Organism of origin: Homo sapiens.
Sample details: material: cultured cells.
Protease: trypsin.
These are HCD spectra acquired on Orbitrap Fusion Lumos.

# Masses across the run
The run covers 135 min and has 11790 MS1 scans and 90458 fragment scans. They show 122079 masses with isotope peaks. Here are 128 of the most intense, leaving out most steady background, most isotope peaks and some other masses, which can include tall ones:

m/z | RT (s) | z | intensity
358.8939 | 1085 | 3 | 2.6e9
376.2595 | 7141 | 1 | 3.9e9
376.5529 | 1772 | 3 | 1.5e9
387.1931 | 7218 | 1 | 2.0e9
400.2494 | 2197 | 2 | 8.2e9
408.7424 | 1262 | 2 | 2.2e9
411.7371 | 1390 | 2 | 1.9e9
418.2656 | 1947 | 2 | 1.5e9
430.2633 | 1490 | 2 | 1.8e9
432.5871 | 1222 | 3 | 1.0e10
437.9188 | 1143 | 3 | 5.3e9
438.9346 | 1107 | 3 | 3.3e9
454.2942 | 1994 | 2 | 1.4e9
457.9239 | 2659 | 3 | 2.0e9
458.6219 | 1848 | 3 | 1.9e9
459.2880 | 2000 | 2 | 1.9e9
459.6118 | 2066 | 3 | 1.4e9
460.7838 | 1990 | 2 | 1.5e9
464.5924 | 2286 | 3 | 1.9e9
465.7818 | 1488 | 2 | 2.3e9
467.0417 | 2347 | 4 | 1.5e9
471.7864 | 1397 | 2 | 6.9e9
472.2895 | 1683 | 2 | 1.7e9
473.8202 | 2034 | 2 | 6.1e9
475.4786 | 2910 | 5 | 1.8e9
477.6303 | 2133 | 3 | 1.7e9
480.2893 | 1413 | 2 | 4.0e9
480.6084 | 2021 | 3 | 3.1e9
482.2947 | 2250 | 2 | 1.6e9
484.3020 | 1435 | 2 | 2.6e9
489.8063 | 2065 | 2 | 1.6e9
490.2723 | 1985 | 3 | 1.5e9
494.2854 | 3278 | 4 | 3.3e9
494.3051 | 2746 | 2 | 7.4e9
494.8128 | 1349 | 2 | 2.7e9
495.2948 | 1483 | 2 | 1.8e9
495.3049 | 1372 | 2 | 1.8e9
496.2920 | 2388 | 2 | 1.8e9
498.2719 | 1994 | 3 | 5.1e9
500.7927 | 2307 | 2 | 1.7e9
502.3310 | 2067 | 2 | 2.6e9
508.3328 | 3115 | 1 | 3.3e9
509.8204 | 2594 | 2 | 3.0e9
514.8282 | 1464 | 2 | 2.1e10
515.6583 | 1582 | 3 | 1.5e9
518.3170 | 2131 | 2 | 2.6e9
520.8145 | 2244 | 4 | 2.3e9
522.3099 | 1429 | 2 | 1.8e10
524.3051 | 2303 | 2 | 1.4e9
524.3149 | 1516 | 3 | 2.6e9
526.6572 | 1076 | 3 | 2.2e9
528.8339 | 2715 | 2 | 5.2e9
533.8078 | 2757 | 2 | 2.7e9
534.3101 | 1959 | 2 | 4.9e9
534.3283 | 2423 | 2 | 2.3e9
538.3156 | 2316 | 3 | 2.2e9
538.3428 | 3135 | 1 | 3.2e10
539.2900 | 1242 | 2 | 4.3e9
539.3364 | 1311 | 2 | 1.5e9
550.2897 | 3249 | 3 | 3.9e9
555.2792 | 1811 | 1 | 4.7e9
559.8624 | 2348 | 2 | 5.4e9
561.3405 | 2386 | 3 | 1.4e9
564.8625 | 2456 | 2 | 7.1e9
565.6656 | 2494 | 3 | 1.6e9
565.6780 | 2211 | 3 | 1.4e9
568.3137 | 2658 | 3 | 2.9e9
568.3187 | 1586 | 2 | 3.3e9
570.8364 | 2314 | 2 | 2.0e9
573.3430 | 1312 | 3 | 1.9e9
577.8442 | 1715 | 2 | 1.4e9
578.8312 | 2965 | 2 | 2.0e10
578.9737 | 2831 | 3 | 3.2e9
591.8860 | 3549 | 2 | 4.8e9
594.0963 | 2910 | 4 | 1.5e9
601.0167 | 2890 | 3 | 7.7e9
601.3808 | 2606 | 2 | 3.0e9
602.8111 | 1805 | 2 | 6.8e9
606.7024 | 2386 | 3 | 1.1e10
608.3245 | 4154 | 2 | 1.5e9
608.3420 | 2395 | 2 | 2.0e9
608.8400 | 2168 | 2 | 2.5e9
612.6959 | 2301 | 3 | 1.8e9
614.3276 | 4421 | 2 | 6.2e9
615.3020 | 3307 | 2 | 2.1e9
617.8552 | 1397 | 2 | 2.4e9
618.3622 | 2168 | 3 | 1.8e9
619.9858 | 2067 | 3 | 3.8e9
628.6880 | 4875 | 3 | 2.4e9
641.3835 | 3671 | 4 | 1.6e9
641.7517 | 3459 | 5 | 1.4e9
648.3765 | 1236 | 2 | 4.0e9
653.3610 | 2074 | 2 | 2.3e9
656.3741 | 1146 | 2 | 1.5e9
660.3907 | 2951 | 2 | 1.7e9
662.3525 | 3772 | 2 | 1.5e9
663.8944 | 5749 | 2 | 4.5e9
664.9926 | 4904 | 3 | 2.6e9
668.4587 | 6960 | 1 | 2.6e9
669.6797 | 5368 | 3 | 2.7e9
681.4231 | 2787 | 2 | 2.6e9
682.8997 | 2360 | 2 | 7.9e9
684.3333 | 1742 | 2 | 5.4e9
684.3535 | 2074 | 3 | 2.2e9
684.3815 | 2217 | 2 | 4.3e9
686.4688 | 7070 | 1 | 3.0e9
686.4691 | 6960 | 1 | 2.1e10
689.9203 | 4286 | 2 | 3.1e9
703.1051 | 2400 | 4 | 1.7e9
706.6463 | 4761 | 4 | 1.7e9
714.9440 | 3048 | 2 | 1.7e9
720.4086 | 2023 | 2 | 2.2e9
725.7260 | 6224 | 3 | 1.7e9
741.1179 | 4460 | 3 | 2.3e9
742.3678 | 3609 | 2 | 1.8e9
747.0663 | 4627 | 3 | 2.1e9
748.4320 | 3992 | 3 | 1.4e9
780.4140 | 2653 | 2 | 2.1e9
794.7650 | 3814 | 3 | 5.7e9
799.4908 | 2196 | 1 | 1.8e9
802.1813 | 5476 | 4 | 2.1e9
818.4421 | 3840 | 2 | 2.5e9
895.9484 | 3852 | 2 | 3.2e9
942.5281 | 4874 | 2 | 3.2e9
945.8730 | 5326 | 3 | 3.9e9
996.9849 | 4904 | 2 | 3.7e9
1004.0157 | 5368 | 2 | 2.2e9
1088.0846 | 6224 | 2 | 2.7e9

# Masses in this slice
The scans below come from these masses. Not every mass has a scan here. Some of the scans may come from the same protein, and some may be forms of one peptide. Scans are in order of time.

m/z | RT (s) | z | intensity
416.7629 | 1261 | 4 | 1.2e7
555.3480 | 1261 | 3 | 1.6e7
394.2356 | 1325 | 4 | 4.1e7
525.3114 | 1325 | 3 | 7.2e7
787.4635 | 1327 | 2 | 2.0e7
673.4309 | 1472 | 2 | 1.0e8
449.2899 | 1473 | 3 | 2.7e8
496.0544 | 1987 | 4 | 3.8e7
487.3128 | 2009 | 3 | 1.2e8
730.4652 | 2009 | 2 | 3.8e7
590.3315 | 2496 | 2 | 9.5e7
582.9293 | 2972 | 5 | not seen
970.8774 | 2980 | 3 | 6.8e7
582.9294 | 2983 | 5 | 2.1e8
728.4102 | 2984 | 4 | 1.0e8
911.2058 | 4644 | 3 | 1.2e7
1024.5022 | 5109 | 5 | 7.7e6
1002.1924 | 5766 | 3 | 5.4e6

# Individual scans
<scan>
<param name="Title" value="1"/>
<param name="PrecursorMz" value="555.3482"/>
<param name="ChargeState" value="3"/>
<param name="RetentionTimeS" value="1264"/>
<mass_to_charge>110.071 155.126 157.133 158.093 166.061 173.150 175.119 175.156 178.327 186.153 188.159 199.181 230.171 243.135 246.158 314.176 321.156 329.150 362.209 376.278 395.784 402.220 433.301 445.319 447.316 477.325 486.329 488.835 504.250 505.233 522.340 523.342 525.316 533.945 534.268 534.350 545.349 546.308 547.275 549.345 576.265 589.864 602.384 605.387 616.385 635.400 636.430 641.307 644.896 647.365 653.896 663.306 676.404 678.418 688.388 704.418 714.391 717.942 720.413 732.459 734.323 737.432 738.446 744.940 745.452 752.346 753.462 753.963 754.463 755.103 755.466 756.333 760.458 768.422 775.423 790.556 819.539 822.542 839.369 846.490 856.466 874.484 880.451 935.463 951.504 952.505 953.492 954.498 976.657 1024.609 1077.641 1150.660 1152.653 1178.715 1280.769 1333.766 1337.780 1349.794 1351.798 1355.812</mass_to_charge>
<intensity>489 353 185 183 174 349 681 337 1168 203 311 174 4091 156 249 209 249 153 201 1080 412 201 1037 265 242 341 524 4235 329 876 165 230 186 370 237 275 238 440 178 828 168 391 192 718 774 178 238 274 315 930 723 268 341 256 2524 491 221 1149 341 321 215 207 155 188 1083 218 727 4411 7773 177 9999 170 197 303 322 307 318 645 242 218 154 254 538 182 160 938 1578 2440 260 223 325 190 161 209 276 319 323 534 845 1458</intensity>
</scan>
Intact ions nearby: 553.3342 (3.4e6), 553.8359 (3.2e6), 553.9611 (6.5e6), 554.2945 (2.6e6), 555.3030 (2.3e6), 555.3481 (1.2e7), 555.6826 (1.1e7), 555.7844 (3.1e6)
Marked peaks: 488.84 = y5^2+ | 230.17 = intact tag | 688.39 = b4 | 376.28 = y1 | 433.30 = y2 | 549.35 = parent-H2O^3+ | 616.39 = b7^2+ | 653.90 = y8^2+ | 486.33 = b2 | 395.78 = y3^2+ | 589.86 = y7^2+ | 775.42 = b5 | 644.90 = b8^2+ | 790.56 = y3 | 445.32 = y4^2+ | 976.66 = y5 | 874.48 = b6 | 846.49 = a6 | 1178.72 = y7 | 856.47 = b6-H2O
Call: K(tmt)QSDSVK(tmt)GK(tmt) (0.85); alternatively something else (0.15)
From: Small EDRK-rich factor 2 (SERF2, P84101)

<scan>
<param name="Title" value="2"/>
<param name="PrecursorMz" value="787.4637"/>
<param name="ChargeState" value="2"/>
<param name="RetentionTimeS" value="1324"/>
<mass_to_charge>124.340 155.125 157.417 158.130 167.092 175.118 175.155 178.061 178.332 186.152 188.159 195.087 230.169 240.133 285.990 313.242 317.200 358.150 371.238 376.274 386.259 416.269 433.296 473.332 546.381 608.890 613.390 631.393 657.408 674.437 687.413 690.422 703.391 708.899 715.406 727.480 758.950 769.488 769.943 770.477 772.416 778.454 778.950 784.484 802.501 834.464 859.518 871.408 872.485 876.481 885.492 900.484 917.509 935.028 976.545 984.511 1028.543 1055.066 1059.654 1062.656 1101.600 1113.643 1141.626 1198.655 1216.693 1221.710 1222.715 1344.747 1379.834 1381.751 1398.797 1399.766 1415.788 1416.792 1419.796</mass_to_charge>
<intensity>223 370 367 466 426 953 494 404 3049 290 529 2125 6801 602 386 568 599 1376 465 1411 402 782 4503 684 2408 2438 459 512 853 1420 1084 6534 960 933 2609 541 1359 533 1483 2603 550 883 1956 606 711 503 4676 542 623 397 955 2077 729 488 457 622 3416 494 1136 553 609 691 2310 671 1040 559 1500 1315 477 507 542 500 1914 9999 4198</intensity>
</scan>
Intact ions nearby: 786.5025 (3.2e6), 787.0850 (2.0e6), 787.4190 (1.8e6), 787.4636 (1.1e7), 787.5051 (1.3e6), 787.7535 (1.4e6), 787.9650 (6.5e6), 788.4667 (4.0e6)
Marked peaks: 230.17 = intact tag | 690.42 = y8^2+ | 859.52 = y6 | 433.30 = y2 | 1028.54 = b7 | 715.41 = b4 | 608.89 = y7^2+ | 546.38 = y3 | 1141.63 = b8 | 195.09 = b2 | 900.48 = b6 | 778.95 = parent-NH3^2+ | 674.44 = y4 | 376.27 = y1 | 358.15 = b3 | 758.95 = y9^2+ | 687.41 = a4 | 778.45 = parent-H2O^2+ | 657.41 = y4-NH3 | 416.27 = y2-NH3 | 802.50 = y5 | 1198.66 = b9 | 872.49 = a6 | 1379.83 = y8 | 167.09 = a2
Call: GHYK(tmt)GQQIGK(tmt) (0.99)
From: Ribosomal protein uL24-like (RPL26L1, Q9UNX3) (or a close relative)

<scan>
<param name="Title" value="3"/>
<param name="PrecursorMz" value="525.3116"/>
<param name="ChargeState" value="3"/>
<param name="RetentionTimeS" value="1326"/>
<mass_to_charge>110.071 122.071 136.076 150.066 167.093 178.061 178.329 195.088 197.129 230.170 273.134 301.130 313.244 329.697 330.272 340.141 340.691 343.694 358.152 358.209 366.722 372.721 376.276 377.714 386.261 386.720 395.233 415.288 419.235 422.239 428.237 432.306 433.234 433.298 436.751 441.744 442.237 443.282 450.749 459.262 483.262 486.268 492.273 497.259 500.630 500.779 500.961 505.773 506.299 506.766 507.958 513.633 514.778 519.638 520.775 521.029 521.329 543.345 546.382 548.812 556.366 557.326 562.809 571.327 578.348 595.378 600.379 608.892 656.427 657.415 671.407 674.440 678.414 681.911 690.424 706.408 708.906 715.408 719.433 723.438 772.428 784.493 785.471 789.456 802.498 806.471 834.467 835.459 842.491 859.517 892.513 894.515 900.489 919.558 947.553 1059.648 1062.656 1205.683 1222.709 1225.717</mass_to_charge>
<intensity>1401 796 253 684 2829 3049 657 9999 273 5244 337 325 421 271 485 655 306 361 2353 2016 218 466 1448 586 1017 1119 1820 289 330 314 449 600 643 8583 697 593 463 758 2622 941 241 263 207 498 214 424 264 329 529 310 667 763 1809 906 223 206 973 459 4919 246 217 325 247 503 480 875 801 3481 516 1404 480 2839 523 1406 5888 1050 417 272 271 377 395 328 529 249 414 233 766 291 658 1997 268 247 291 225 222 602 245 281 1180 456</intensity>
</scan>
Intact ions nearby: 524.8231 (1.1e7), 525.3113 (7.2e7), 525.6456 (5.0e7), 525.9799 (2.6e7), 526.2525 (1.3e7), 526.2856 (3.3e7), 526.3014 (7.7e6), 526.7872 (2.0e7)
The same neutral mass as scan 2, in a different charge state and at about the same time. Shared peaks include scan 2's y1, y2, y3, y4, y5, y6, y7^2+ and y8^2+.
Marked peaks: 195.09 = b2 | 433.30 = y2 | 690.42 = y8^2+ | 230.17 = intact tag | 546.38 = y3 | 608.89 = y7^2+ | 674.44 = y4 | 167.09 = a2 | 450.75 = b6^2+ | 358.15 = b3 | 358.21 = b4^2+ | 859.52 = y6 | 514.78 = b7^2+ | 376.28 = y1 | 681.91 = y8-NH3^2+ | 657.42 = y4-NH3 | 110.07 = immonium H | 386.72 = b5^2+ | 706.41 = internal YK(tmt)GQ | 521.33 = internal YK(tmt) | 519.64 = parent-NH3^3+ | 600.38 = y7-NH3^2+ | 842.49 = y6-NH3 | 340.14 = b3-H2O | 441.74 = b6-H2O^2+ | 377.71 = b5-H2O^2+ | 785.47 = y5-NH3 | 656.43 = y4-H2O | 578.35 = internal YK(tmt)G | 671.41 = internal K(tmt)GQQ | 442.24 = b6-NH3^2+ | 543.35 = internal K(tmt)GQ | 802.50 = y5 | 772.43 = b5 | 273.13 = internal HY-CO | 505.77 = b7-H2O^2+ | 301.13 = internal HY | 900.49 = b6 | 415.29 = y2-H2O | 715.41 = b4 | 136.08 = immonium Y | 562.81 = b8-NH3^2+
Call: GHYK(tmt)GQQIGK(tmt) (0.99)
From: Ribosomal protein uL24-like (RPL26L1, Q9UNX3) (or a close relative)

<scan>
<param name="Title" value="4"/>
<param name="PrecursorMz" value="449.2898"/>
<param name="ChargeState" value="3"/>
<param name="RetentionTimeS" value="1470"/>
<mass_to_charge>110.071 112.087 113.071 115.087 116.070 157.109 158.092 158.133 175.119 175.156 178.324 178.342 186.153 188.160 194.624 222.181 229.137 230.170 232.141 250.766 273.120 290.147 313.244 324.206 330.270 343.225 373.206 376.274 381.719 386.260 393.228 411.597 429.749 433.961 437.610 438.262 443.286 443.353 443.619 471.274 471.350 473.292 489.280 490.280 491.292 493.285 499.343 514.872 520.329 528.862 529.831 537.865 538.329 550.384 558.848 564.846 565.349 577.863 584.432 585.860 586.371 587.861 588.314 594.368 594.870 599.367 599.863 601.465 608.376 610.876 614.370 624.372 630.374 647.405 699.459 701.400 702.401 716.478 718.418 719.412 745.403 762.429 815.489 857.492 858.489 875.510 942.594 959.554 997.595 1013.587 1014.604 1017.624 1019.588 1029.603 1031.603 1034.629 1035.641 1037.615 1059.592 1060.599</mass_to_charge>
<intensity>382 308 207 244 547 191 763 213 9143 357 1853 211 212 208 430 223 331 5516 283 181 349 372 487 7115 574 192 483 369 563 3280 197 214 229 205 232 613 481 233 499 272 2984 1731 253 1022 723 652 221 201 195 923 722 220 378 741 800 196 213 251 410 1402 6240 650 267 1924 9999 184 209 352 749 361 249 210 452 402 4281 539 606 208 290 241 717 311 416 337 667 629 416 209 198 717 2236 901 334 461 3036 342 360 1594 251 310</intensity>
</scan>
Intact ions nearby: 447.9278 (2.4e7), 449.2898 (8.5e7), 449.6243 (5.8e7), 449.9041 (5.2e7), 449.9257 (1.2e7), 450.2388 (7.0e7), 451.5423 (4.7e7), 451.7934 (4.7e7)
Marked peaks: 175.12 = y1 | 324.21 = y3^2+ | 586.37 = b6^2+ | 230.17 = intact tag | 699.46 = b4 | 471.35 = b2 | 473.29 = internal DK(tmt) | 528.86 = b5^2+ | 158.09 = y1-NH3 | 608.38 = y6-NH3^2+ | 745.40 = y4-NH3 | 858.49 = y5-NH3 | 875.51 = y5 | 438.26 = y5^2+ | 381.72 = y4^2+ | 701.40 = internal LDK(tmt)D | 443.62 = parent-NH3^3+ | 373.21 = y4-NH3^2+ | 443.29 = parent-H2O^3+ | 630.37 = y3-NH3 | 584.43 = b3 | 647.41 = y3 | 290.15 = y2 | 273.12 = y2-NH3 | 762.43 = y4 | 112.09 = immonium R-NH3 | 577.86 = b6-NH3^2+ | 443.35 = a2 | 429.75 = y5-NH3^2+ | 411.60 = y6^3+ | 157.11 = y1-H2O
Call: LK(tmt)LDK(tmt)DR (0.95)
From: Ribosomal protein uL24-like (RPL26L1, Q9UNX3) (or a close relative)

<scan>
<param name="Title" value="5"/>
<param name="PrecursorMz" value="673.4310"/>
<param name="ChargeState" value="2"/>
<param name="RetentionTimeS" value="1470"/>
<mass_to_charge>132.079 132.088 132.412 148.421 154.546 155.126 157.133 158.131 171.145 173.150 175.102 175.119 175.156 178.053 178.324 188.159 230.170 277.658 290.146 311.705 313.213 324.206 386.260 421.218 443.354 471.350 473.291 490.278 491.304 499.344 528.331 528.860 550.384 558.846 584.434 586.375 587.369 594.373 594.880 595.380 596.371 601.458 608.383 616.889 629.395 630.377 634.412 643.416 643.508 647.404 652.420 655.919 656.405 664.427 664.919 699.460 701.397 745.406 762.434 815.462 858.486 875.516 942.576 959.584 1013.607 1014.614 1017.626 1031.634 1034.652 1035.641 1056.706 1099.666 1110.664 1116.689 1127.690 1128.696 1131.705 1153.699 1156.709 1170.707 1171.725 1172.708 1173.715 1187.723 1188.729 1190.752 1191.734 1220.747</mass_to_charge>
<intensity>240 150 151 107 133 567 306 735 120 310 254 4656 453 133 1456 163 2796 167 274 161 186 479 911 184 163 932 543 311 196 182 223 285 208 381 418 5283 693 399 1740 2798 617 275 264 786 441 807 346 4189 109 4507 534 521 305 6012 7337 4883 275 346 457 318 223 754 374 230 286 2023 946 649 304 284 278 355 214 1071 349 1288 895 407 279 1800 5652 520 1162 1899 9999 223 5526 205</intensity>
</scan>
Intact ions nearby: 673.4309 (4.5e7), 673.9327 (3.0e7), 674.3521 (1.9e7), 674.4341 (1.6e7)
Same neutral mass as scan 4, in a different charge state and at about the same time. The peaks in common include that scan's b4, b5^2+, b6^2+, y1, y2, y3, y4 and y5.
Marked peaks: 664.92 = parent-NH3^2+ | 664.43 = parent-H2O^2+ | 586.38 = b6^2+ | 699.46 = b4 | 175.12 = y1 | 647.40 = y3 | 230.17 = intact tag | 471.35 = b2 | 630.38 = y3-NH3 | 616.89 = y6^2+ | 875.52 = y5 | 473.29 = internal DK(tmt) | 762.43 = y4 | 629.40 = y3-H2O | 584.43 = b3 | 745.41 = y4-NH3 | 528.86 = b5^2+ | 290.15 = y2 | 608.38 = y6-NH3^2+ | 858.49 = y5-NH3 | 443.35 = a2
Call: LK(tmt)LDK(tmt)DR (0.99)
From: Ribosomal protein uL24-like (RPL26L1, Q9UNX3) (or a close relative)

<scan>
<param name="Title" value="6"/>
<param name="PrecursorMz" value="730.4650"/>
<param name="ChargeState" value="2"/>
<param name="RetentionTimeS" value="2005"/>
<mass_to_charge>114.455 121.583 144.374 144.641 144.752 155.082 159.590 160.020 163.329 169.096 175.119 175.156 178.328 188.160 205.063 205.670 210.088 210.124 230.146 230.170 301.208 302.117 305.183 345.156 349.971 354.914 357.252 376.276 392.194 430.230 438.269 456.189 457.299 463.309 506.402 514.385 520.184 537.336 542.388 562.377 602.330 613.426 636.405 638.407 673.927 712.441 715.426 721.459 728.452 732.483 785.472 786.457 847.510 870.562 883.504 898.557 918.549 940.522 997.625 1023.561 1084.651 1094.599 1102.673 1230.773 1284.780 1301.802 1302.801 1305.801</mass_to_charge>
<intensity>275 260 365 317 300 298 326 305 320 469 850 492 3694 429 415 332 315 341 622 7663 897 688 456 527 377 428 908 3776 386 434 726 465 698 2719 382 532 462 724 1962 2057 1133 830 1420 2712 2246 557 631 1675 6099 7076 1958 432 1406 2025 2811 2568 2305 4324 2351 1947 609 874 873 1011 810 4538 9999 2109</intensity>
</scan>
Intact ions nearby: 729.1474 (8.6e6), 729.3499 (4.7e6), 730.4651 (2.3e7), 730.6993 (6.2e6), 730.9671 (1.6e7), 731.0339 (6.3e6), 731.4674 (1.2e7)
Marked peaks: 230.17 = intact tag | 732.48 = y5 | 728.45 = b5 | 376.28 = y1 | 463.31 = y2 | 638.41 = y8^2+ | 898.56 = b7 | 997.63 = b8 | 918.55 = y7 | 673.93 = y9^2+ | 562.38 = y3 | 870.56 = a7 | 542.39 = b3 | 785.47 = b6 | 721.46 = parent-H2O^2+ | 847.51 = y6 | 613.43 = b4 | 1084.65 = b9
Call: LAK(tmt)ADGIVSK(tmt) (0.99)
From: Small ribosomal subunit protein eS21 (RPS21, P63220)

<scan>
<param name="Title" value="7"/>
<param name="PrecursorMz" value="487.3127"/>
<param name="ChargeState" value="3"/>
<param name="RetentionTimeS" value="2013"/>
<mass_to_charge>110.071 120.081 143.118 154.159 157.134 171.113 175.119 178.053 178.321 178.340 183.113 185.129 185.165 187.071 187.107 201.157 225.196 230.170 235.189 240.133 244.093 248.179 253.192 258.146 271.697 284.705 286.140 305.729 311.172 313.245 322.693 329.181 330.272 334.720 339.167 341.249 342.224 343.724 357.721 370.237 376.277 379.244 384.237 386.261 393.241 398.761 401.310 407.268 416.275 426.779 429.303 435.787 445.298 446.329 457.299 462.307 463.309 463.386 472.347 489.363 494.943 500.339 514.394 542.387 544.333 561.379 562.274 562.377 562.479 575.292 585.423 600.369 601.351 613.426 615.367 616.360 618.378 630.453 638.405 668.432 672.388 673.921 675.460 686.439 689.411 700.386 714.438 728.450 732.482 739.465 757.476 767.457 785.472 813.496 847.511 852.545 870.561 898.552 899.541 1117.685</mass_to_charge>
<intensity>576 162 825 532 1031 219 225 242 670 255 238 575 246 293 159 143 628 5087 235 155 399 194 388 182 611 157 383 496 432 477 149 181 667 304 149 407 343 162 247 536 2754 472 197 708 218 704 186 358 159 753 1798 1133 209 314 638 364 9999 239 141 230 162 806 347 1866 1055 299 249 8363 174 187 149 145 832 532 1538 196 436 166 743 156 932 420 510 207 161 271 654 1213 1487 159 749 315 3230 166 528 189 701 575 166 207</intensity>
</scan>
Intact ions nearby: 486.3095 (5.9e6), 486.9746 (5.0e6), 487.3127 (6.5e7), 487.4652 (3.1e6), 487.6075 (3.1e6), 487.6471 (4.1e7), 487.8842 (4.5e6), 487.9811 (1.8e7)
The same neutral mass as scan 6, at another charge and at about the same time. The peaks in common include scan 6's b7, y1, y2, y3, y5, y6, y8^2+ and y9^2+.
Marked peaks: 463.31 = y2 | 562.38 = y3 | 230.17 = intact tag | 785.47 = b6 | 376.28 = y1 | 542.39 = b3 | 429.30 = internal AK(tmt) | 615.37 = internal AK(tmt)AD | 732.48 = y5 | 728.45 = b5 | 544.33 = internal K(tmt)AD | 157.13 = a2 | 601.35 = internal K(tmt)ADG | 143.12 = internal GI-CO | 500.34 = internal AK(tmt)A | 757.48 = a6 | 638.41 = y8^2+ | 870.56 = a7 | 271.70 = b3^2+ | 185.13 = b2 | 898.55 = b7 | 613.43 = b4 | 847.51 = y6 | 675.46 = y4 | 673.92 = y9^2+ | 244.09 = internal ADG | 286.14 = internal DGI | 514.39 = a3 | 767.46 = b6-H2O | 187.07 = internal AD | 171.11 = internal GI | 393.24 = b6^2+ | 445.30 = y2-H2O | 384.24 = b6-H2O^2+ | 401.31 = internal AK(tmt)-CO | 187.11 = internal VS
Call: LAK(tmt)ADGIVSK(tmt) (0.99)
From: Small ribosomal subunit protein eS21 (RPS21, P63220)

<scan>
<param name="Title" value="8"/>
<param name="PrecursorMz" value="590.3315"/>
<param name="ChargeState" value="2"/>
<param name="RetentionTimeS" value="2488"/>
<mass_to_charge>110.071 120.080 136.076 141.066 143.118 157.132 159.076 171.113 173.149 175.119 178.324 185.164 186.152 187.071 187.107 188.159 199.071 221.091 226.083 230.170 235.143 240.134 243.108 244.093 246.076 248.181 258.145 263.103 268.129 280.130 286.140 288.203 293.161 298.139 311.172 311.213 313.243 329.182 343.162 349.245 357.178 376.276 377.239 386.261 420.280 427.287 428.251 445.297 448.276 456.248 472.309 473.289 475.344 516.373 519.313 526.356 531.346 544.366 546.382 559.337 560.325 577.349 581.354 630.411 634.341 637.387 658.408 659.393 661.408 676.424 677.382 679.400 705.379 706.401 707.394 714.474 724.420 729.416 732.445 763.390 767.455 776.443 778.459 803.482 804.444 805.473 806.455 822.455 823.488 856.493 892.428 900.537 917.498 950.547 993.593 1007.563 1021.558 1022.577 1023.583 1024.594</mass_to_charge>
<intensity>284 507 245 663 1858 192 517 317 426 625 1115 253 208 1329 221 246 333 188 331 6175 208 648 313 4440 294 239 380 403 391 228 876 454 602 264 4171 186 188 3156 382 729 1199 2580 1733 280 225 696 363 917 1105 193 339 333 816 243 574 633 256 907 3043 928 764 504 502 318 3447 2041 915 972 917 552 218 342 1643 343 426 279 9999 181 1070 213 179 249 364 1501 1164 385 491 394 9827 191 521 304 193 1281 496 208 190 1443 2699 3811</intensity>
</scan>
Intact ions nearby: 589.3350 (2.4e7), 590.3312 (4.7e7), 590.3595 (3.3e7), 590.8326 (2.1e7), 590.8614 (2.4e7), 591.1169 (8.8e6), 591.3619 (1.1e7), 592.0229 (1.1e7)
Marked peaks: 724.42 = y4 | 823.49 = y5 | 230.17 = intact tag | 244.09 = b3 | 329.18 = a4 | 637.39 = y3 | 187.07 = b2 | 357.18 = b4 | 559.34 = internal SK(tmt)N | 658.41 = internal VSK(tmt)N | 544.37 = internal VSK(tmt) | 286.14 = internal DGI | 526.36 = internal VSK(tmt)-H2O | 159.08 = a2 | 120.08 = immonium F | 993.59 = y7 | 806.46 = y5-NH3 | 707.39 = y4-NH3 | 263.10 = y2-NH3 | 805.47 = y5-H2O | 428.25 = a5 | 226.08 = b3-H2O | 900.54 = b7 | 280.13 = y2 | 456.25 = b5
Call: ADGIVSK(tmt)NF (0.99)
From: Small ribosomal subunit protein eS21 (RPS21, P63220)

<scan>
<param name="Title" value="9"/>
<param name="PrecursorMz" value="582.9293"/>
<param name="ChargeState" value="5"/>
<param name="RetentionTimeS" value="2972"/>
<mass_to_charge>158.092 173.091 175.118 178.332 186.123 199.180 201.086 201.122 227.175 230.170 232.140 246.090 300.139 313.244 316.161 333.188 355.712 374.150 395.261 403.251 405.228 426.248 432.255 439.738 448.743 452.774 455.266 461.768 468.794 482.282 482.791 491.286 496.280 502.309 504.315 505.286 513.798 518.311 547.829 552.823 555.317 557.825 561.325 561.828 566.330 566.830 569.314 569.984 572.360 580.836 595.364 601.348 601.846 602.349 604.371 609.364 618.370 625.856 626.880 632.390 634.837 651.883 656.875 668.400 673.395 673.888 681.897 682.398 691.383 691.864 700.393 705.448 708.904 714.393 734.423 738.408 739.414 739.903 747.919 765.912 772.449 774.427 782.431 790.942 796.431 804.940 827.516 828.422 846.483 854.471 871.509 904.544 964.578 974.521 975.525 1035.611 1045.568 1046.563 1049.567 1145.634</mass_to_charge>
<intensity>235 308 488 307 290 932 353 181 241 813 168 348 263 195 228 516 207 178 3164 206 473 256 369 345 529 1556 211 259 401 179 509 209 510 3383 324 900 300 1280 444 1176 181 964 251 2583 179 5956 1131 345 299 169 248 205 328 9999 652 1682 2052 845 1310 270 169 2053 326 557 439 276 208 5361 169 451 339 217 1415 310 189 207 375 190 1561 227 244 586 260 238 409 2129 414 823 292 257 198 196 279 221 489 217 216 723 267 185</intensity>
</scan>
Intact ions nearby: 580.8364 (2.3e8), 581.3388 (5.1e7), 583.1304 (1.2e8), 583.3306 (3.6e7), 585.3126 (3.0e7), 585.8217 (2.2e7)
Marked peaks: 602.35 = y9^2+ | 566.83 = y8^2+ | 682.40 = b11^2+ | 502.31 = y7^2+ | 395.26 = y5^2+ | 561.83 = b9^2+ | 804.94 = b13^2+ | 651.88 = y10^2+ | 618.37 = b10^2+ | 609.36 = b10-H2O^2+ | 747.92 = b12^2+ | 452.77 = y6^2+ | 708.90 = y11^2+ | 518.31 = b8^2+ | 552.82 = b9-H2O^2+ | 557.83 = y8-H2O^2+ | 199.18 = a2 | 230.17 = intact tag | 774.43 = y12^2+ | 333.19 = y3 | 482.79 = b7^2+ | 175.12 = y1 | 673.40 = b11-H2O^2+ | 827.52 = b6 | 796.43 = b13-NH3^2+ | 432.26 = y4 | 201.09 = internal AE | 246.09 = internal MN | 569.98 = b14^3+ | 700.39 = y11-NH3^2+ | 173.09 = internal AE-CO | 572.36 = internal VDK(tmt) | 964.58 = b7 | 673.89 = b11-NH3^2+ | 854.47 = b14^2+ | 227.18 = b2 | 158.09 = y1-NH3 | 316.16 = y3-NH3 | 765.91 = y12-NH3^2+ | 1035.61 = b8 | 455.27 = b11^3+ | 601.35 = internal GAK(tmt)D | 904.54 = y6 | 201.12 = internal SI | 374.15 = internal QMN | 232.14 = y2
Call: IIGAK(tmt)DHASIQMNVAEVDK(tmt)VTGR (0.99)
From: Small ribosomal subunit protein eS21 (RPS21, P63220)

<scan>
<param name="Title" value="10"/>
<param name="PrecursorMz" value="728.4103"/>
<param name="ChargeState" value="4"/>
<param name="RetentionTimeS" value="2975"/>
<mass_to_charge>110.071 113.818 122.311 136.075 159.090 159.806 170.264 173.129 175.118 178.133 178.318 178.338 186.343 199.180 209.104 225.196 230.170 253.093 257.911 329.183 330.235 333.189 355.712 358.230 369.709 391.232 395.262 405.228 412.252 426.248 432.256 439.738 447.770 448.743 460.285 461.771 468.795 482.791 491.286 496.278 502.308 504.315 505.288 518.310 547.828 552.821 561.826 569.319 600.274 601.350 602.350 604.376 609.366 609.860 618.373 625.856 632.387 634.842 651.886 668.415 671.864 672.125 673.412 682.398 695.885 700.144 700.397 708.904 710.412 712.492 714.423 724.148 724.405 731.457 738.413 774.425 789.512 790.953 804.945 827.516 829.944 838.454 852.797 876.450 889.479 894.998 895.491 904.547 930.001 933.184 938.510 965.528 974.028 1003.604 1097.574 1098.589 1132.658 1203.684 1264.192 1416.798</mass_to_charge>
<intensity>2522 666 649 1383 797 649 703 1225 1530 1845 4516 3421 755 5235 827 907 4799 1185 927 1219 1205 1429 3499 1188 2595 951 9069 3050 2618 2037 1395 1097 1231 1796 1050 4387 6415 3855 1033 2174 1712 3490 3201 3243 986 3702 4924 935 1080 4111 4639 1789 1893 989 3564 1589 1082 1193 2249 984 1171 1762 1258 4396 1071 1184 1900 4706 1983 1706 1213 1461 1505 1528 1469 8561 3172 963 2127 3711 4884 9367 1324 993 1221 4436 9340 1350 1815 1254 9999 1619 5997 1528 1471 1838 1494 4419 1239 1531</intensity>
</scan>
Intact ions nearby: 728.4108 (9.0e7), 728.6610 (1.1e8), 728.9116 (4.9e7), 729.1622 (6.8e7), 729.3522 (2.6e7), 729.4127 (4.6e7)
The same neutral mass as scan 9, in a different charge state and at about the same time. Shared peaks include scan 9's y4, y5^2+, y6, y7^2+, y9^2+, y10^2+, y11^2+ and y12^2+.
Marked peaks: 938.51 = y15^2+ | 838.45 = y13^2+ | 895.49 = y21^3+ | 395.26 = y5^2+ | 774.43 = y12^2+ | 974.03 = y16^2+ | 199.18 = a2 | 561.83 = b9^2+ | 829.94 = y13-NH3^2+ | 230.17 = intact tag | 708.90 = y11^2+ | 602.35 = y9^2+ | 895.00 = y14^2+ | 1203.68 = y9 | 682.40 = b11^2+ | 601.35 = internal GAK(tmt)D | 482.79 = b7^2+ | 827.52 = b6 | 552.82 = b9-H2O^2+ | 618.37 = b10^2+ | 518.31 = b8^2+ | 789.51 = y5 | 110.07 = immonium H | 651.89 = y10^2+ | 804.95 = b13^2+ | 700.40 = y11-NH3^2+ | 609.37 = b10-H2O^2+ | 930.00 = y15-NH3^2+ | 502.31 = y7^2+ | 712.49 = b5 | 965.53 = y16-NH3^2+ | 1416.80 = y11 | 175.12 = y1 | 1003.60 = y7 | 724.41 = parent-NH3^4+ isotope | 1132.66 = y8 | 724.15 = parent-NH3^4+ | 333.19 = y3 | 432.26 = y4 | 904.55 = y6 | 852.80 = y19^3+ | 673.41 = internal DK(tmt)VT | 933.18 = y22^3+ | 329.18 = internal SIQ | 253.09 = internal DH | 700.14 = y22^4+ | 671.86 = y21^4+ | 609.86 = b10-NH3^2+ | 209.10 = internal HA
Call: IIGAK(tmt)DHASIQMNVAEVDK(tmt)VTGR (0.99)
From: Small ribosomal subunit protein eS21 (RPS21, P63220)

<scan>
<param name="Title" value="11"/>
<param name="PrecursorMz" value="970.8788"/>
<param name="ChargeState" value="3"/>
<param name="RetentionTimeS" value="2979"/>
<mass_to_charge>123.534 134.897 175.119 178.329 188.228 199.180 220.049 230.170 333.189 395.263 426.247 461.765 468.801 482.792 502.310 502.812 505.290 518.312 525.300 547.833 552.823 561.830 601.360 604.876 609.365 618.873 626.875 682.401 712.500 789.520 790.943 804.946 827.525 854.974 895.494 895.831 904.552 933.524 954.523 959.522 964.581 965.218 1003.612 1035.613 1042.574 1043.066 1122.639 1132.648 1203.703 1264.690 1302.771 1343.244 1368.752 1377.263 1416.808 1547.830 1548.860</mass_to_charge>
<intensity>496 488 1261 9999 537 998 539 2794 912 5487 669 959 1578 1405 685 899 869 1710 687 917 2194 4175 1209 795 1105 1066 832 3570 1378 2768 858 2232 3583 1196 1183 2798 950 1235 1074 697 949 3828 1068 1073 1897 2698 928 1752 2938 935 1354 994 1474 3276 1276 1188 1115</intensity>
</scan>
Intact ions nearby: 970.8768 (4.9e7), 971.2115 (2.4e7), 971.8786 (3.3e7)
The same neutral mass as scan 10, at another charge and at about the same time. Shared peaks include scan 10's y5^2+, y6, y7, y7^2+, y8, y9, y11 and y21^3+.
Marked peaks: 395.26 = y5^2+ | 561.83 = b9^2+ | 965.22 = parent-NH3^3+ | 827.53 = b6 | 682.40 = b11^2+ | 1203.70 = y9 | 895.83 = y21^3+ isotope | 230.17 = intact tag | 789.52 = y5 | 804.95 = b13^2+ | 552.82 = b9-H2O^2+ | 1042.57 = y17^2+ | 1132.65 = y8 | 518.31 = b8^2+ | 1368.75 = b22^2+ | 482.79 = b7^2+ | 712.50 = b5 | 1302.77 = y10 | 1416.81 = y11 | 175.12 = y1 | 1547.83 = y12 | 895.49 = y21^3+ | 609.37 = b10-H2O^2+ | 954.52 = b16^2+ | 1035.61 = b8 | 1003.61 = y7 | 199.18 = a2 | 904.55 = y6 | 964.58 = b7 | 1122.64 = b9 | 333.19 = y3 | 502.31 = y7^2+
Call: IIGAK(tmt)DHASIQMNVAEVDK(tmt)VTGR (0.99)
From: Small ribosomal subunit protein eS21 (RPS21, P63220)

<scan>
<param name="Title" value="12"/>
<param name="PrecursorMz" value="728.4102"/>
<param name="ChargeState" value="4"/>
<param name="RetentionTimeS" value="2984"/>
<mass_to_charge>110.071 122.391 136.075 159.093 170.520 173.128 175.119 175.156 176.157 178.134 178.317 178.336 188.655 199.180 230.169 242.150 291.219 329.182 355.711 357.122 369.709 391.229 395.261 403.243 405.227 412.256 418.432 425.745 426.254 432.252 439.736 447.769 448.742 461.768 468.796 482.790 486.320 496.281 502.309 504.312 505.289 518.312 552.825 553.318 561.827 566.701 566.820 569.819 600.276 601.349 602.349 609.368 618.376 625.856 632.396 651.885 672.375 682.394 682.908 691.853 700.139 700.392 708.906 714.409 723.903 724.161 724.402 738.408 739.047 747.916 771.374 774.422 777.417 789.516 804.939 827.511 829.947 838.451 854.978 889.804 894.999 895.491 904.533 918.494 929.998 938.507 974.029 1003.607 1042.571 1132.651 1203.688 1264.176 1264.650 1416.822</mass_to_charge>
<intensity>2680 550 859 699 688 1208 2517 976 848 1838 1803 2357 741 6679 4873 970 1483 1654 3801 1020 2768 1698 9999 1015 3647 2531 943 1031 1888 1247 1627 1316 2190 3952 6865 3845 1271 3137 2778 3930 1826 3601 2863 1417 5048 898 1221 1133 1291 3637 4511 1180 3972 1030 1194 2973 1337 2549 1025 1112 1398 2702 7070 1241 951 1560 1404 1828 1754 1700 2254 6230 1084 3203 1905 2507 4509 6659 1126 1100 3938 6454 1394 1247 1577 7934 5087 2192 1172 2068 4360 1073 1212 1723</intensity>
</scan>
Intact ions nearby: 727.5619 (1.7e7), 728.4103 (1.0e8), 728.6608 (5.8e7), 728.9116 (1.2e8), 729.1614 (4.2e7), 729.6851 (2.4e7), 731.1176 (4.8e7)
Same precursor as scan 10 and at about the same time. Recurring here: scan 10's y11^2+, y12^2+, y13^2+, y14^2+, y15^2+, y16^2+, y21^3+ and y22^4+.
Marked peaks: 395.26 = y5^2+ | 938.51 = y15^2+ | 708.91 = y11^2+ | 199.18 = a2 | 838.45 = y13^2+ | 895.49 = y21^3+ | 774.42 = y12^2+ | 974.03 = y16^2+ | 561.83 = b9^2+ | 230.17 = intact tag | 602.35 = y9^2+ | 829.95 = y13-NH3^2+ | 1203.69 = y9 | 618.38 = b10^2+ | 895.00 = y14^2+ | 482.79 = b7^2+ | 601.35 = internal GAK(tmt)D | 518.31 = b8^2+ | 789.52 = y5 | 651.89 = y10^2+ | 552.83 = b9-H2O^2+ | 502.31 = y7^2+ | 700.39 = y11-NH3^2+ | 110.07 = immonium H | 682.39 = b11^2+ | 175.12 = y1 | 827.51 = b6 | 1003.61 = y7 | 1132.65 = y8 | 804.94 = b13^2+ | 1416.82 = y11 | 747.92 = b12^2+ | 329.18 = internal SIQ | 930.00 = y15-NH3^2+ | 724.16 = parent-NH3^4+ | 553.32 = b9-NH3^2+ | 700.14 = y22^4+ | 904.53 = y6 | 486.32 = internal GAK(tmt) | 432.25 = y4 | 566.82 = y8^2+ | 609.37 = b10-H2O^2+ | 1042.57 = y17^2+ | 242.15 = internal IQ | 723.90 = parent-H2O^4+
Call: IIGAK(tmt)DHASIQMNVAEVDK(tmt)VTGR (0.99)
From: Small ribosomal subunit protein eS21 (RPS21, P63220)

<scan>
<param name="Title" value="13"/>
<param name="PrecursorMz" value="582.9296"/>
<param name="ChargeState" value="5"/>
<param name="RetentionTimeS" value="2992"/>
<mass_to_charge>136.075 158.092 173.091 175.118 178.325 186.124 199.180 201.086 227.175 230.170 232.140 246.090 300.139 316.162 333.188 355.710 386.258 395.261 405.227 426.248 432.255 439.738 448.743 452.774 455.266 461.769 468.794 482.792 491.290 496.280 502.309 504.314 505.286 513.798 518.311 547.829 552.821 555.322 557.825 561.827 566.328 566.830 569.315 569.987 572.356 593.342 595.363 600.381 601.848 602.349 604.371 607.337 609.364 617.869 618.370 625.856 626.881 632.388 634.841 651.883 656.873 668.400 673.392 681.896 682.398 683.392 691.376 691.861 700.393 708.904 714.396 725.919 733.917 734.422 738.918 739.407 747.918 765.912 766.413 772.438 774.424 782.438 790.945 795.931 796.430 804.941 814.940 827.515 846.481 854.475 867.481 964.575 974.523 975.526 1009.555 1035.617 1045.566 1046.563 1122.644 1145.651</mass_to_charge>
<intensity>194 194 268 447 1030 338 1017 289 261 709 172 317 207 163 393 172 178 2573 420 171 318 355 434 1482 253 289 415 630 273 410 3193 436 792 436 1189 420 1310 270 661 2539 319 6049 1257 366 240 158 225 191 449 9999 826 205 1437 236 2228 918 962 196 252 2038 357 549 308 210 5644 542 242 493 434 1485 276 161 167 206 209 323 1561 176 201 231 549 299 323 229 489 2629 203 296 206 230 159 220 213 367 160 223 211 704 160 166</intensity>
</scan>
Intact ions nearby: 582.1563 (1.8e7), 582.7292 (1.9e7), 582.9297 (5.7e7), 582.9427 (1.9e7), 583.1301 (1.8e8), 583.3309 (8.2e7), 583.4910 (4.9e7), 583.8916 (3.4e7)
The same neutral mass as scan 12, in a different charge state and at about the same time. Shared peaks include scan 12's y4, y5^2+, y7^2+, y8^2+, y9^2+, y10^2+, y11^2+ and y12^2+.
Marked peaks: 602.35 = y9^2+ | 566.83 = y8^2+ | 682.40 = b11^2+ | 502.31 = y7^2+ | 804.94 = b13^2+ | 395.26 = y5^2+ | 561.83 = b9^2+ | 618.37 = b10^2+ | 651.88 = y10^2+ | 747.92 = b12^2+ | 708.90 = y11^2+ | 452.77 = y6^2+ | 609.36 = b10-H2O^2+ | 552.82 = b9-H2O^2+ | 518.31 = b8^2+ | 199.18 = a2 | 230.17 = intact tag | 557.83 = y8-H2O^2+ | 482.79 = b7^2+ | 774.42 = y12^2+ | 796.43 = b13-NH3^2+ | 175.12 = y1 | 700.39 = y11-NH3^2+ | 333.19 = y3 | 569.99 = b14^3+ | 739.41 = b12-NH3^2+ | 432.26 = y4 | 246.09 = internal MN | 673.39 = b11-H2O^2+ | 827.52 = b6 | 201.09 = internal AE | 173.09 = internal AE-CO | 227.18 = b2 | 455.27 = b11^3+ | 572.36 = internal VDK(tmt) | 854.48 = b14^2+ | 795.93 = b13-H2O^2+ | 1035.62 = b8 | 964.58 = b7 | 738.92 = b12-H2O^2+ | 766.41 = y12-NH3^2+ isotope | 158.09 = y1-NH3 | 386.26 = y5-H2O^2+ | 765.91 = y12-NH3^2+ | 232.14 = y2 | 316.16 = y3-NH3 | 1122.64 = b9 | 593.34 = y9-H2O^2+
Call: IIGAK(tmt)DHASIQMNVAEVDK(tmt)VTGR (0.99)
From: Small ribosomal subunit protein eS21 (RPS21, P63220)

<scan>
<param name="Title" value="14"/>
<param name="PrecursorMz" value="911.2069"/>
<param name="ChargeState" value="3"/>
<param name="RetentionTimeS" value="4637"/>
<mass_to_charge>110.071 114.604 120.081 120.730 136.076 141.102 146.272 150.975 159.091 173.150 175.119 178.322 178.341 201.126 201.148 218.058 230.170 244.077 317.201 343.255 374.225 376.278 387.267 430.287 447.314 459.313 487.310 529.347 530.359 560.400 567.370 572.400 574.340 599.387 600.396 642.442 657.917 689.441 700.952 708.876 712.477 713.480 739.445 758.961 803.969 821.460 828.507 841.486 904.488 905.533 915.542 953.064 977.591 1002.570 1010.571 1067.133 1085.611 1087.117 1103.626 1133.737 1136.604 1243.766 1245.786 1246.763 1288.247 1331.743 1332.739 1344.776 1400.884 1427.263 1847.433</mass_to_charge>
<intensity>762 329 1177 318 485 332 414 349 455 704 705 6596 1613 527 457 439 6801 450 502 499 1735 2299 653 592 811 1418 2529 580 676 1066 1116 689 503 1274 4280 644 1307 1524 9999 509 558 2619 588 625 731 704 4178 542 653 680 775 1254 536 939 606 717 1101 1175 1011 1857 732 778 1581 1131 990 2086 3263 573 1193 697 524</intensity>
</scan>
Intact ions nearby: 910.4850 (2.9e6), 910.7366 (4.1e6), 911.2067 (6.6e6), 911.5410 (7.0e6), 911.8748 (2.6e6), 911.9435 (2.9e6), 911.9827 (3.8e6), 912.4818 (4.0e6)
Marked peaks: 700.95 = y9^2+ | 230.17 = intact tag | 600.40 = b4 | 828.51 = b6 | 1332.74 = b11 isotope | 713.48 = b5 | 487.31 = b3 | 376.28 = y1 | 1331.74 = b11 | 1133.74 = y6 | 374.23 = b2 | 689.44 = y4 | 459.31 = a3 | 1400.88 = y9 | 567.37 = y6^2+ | 1085.61 = b9-H2O | 560.40 = y3 | 1103.63 = b9 | 1002.57 = b8 | 447.31 = y2 | 915.54 = b7 | 572.40 = a4 | 905.53 = parent-NH3^3+ | 430.29 = y2-NH3 | 201.13 = internal SL | 574.34 = internal SK(tmt)E
Call: (tmt)-GSLLIDSSTIDPAVSK(tmt)ELAK(tmt) (0.99)
From: 3-hydroxyisobutyrate dehydrogenase, mitochondrial (HIBADH, P31937)

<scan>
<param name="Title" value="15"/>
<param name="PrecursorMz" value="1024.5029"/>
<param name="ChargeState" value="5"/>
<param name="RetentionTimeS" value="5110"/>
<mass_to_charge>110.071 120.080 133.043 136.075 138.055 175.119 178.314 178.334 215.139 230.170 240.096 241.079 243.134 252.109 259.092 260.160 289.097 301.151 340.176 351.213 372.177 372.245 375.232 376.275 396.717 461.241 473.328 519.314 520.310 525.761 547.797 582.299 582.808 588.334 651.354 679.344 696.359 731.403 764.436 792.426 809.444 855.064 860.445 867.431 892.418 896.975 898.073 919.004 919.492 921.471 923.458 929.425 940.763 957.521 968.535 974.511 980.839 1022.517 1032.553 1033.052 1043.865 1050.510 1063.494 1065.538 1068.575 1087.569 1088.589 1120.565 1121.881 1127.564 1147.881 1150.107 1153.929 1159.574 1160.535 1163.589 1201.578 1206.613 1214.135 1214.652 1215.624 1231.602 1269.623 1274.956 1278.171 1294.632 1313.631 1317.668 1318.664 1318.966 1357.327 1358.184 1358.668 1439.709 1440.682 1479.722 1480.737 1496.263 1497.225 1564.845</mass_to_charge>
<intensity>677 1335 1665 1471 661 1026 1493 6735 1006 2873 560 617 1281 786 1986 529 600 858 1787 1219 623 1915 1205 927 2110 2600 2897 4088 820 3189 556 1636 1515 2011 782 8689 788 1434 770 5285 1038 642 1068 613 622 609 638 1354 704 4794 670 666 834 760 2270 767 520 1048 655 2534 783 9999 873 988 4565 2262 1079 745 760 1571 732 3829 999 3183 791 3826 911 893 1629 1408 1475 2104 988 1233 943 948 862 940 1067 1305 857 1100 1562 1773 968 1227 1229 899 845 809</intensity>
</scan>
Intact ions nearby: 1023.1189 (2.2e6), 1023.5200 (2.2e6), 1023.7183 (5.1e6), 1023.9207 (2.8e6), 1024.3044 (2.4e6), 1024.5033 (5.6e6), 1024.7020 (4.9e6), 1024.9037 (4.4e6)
Marked peaks: 1050.51 = b7 | 679.34 = b4 | 792.43 = b5 | 921.47 = b6 | 1068.58 = y17^2+ | 519.31 = b3 | 1150.11 = y18^2+ | 1163.59 = b8 | 1159.57 = y27^3+ | 230.17 = intact tag | 1033.05 = y16^2+ | 968.54 = y15^2+ | 1087.57 = y10 | 259.09 = internal EE | 372.25 = b2 | 1439.71 = y22^2+ | 133.04 = immonium C(cam) | 1214.14 = y19^2+ | 1215.62 = y11 | 136.08 = immonium Y | 731.40 = y6 | 919.00 = y14^2+ | 120.08 = immonium F | 243.13 = internal LE | 1274.96 = y30^3+ | 1480.74 = y13 isotope | 1479.72 = y13 | 375.23 = y3 | 1358.18 = y21^2+ | 860.45 = y7 | 1022.52 = a7 | 175.12 = y1 | 215.14 = internal LE-CO | 1294.63 = b9 | 1278.17 = y20^2+ | 1201.58 = b18^2+ | 1496.26 = y23^2+ | 1063.49 = b16^2+ | 252.11 = internal HN | 764.44 = a5 | 110.07 = immonium H | 929.43 = b14-NH3^2+ | 372.18 = internal LEE | 241.08 = internal EE-H2O | 289.10 = internal C(cam)Q
Call: (tmt)-AAFC(cam)LEELMMTNPHNHLYC(cam)QQYAEVK(tmt)YTQGGLENLELSR picked at isotope +2 (0.99)
From: ER membrane protein complex subunit 2 (EMC2, Q15006)

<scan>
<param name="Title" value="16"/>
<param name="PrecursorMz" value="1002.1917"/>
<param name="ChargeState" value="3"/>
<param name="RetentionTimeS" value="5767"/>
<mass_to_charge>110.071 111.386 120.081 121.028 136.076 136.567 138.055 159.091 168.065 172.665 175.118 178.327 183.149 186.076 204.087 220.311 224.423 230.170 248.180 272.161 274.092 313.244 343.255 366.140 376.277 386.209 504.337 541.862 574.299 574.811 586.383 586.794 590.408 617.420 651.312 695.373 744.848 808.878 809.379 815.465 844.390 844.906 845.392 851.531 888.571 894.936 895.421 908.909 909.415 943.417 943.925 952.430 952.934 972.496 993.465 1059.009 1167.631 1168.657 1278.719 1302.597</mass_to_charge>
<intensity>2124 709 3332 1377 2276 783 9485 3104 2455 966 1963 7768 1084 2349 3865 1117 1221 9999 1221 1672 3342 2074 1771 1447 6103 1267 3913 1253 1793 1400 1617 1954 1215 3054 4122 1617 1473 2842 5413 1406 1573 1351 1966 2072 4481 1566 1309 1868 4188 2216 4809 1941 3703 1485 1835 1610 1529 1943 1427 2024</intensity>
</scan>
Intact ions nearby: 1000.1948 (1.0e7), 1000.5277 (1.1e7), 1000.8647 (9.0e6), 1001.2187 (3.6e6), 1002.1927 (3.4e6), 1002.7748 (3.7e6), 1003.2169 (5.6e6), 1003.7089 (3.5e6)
Marked peaks: 230.17 = intact tag | 376.28 = y1 | 809.38 = b12^2+ isotope | 943.93 = b15-NH3^2+ | 888.57 = y6 | 909.42 = b14^2+ isotope | 651.31 = b10^2+ | 504.34 = y2 | 952.93 = b15^2+ isotope | 159.09 = immonium W | 617.42 = y3 | 808.88 = b12^2+ | 943.42 = b15-H2O^2+ | 586.79 = b9^2+ | 952.43 = b15^2+ | 908.91 = b14^2+ | 993.47 = b16-NH3^2+ | 272.16 = internal LGT | 844.39 = b13^2+ | 972.50 = b7 | 541.86 = y8-H2O^2+
Call: (tmt)-RGEAEAEAEEWEAESVLGTLLQK(tmt) picked at isotope +1 (0.99)
From: Dual specificity protein phosphatase 9 (DUSP9, Q99956)

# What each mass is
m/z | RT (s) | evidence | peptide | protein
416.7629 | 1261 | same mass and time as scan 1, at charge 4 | K(tmt)QSDSVK(tmt)GK(tmt) | SERF2
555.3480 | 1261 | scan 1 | K(tmt)QSDSVK(tmt)GK(tmt) | SERF2
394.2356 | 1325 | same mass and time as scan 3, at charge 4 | GHYK(tmt)GQQIGK(tmt) | RPL26L1 (or a close relative)
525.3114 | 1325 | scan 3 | GHYK(tmt)GQQIGK(tmt) | RPL26L1 (or a close relative)
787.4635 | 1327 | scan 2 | GHYK(tmt)GQQIGK(tmt) | RPL26L1 (or a close relative)
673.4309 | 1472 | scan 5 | LK(tmt)LDK(tmt)DR | RPL26L1 (or a close relative)
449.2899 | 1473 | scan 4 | LK(tmt)LDK(tmt)DR | RPL26L1 (or a close relative)
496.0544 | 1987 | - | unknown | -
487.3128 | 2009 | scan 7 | LAK(tmt)ADGIVSK(tmt) | RPS21
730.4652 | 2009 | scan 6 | LAK(tmt)ADGIVSK(tmt) | RPS21
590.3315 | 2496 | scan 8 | ADGIVSK(tmt)NF | RPS21
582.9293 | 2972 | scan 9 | IIGAK(tmt)DHASIQMNVAEVDK(tmt)VTGR | RPS21
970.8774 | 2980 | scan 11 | IIGAK(tmt)DHASIQMNVAEVDK(tmt)VTGR | RPS21
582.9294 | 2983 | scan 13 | IIGAK(tmt)DHASIQMNVAEVDK(tmt)VTGR | RPS21
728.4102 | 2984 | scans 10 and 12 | IIGAK(tmt)DHASIQMNVAEVDK(tmt)VTGR | RPS21
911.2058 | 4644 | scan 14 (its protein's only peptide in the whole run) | (tmt)-GSLLIDSSTIDPAVSK(tmt)ELAK(tmt) | HIBADH (rests on one peptide)
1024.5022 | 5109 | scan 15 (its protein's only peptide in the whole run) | (tmt)-AAFC(cam)LEELMMTNPHNHLYC(cam)QQYAEVK(tmt)YTQGGLENLELSR picked at isotope +2 | EMC2 (rests on one peptide)
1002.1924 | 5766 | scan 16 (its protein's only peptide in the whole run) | (tmt)-RGEAEAEAEEWEAESVLGTLLQK(tmt) picked at isotope +1 | DUSP9 (rests on one peptide)

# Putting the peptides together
- Scans 2, 3, 4 and 5: 2 peptides of Ribosomal protein uL24-like (RPL26L1, Q9UNX3). These scans cover residues 60-69 and 109-115 of its 145 residues. Each could also come from a close relative.
- Scans 6, 7, 8, 9, 10, 11, 12 and 13: 3 peptides of Small ribosomal subunit protein eS21 (RPS21, P63220). These scans cover residues 23-45 and 72-83 of its 83 residues.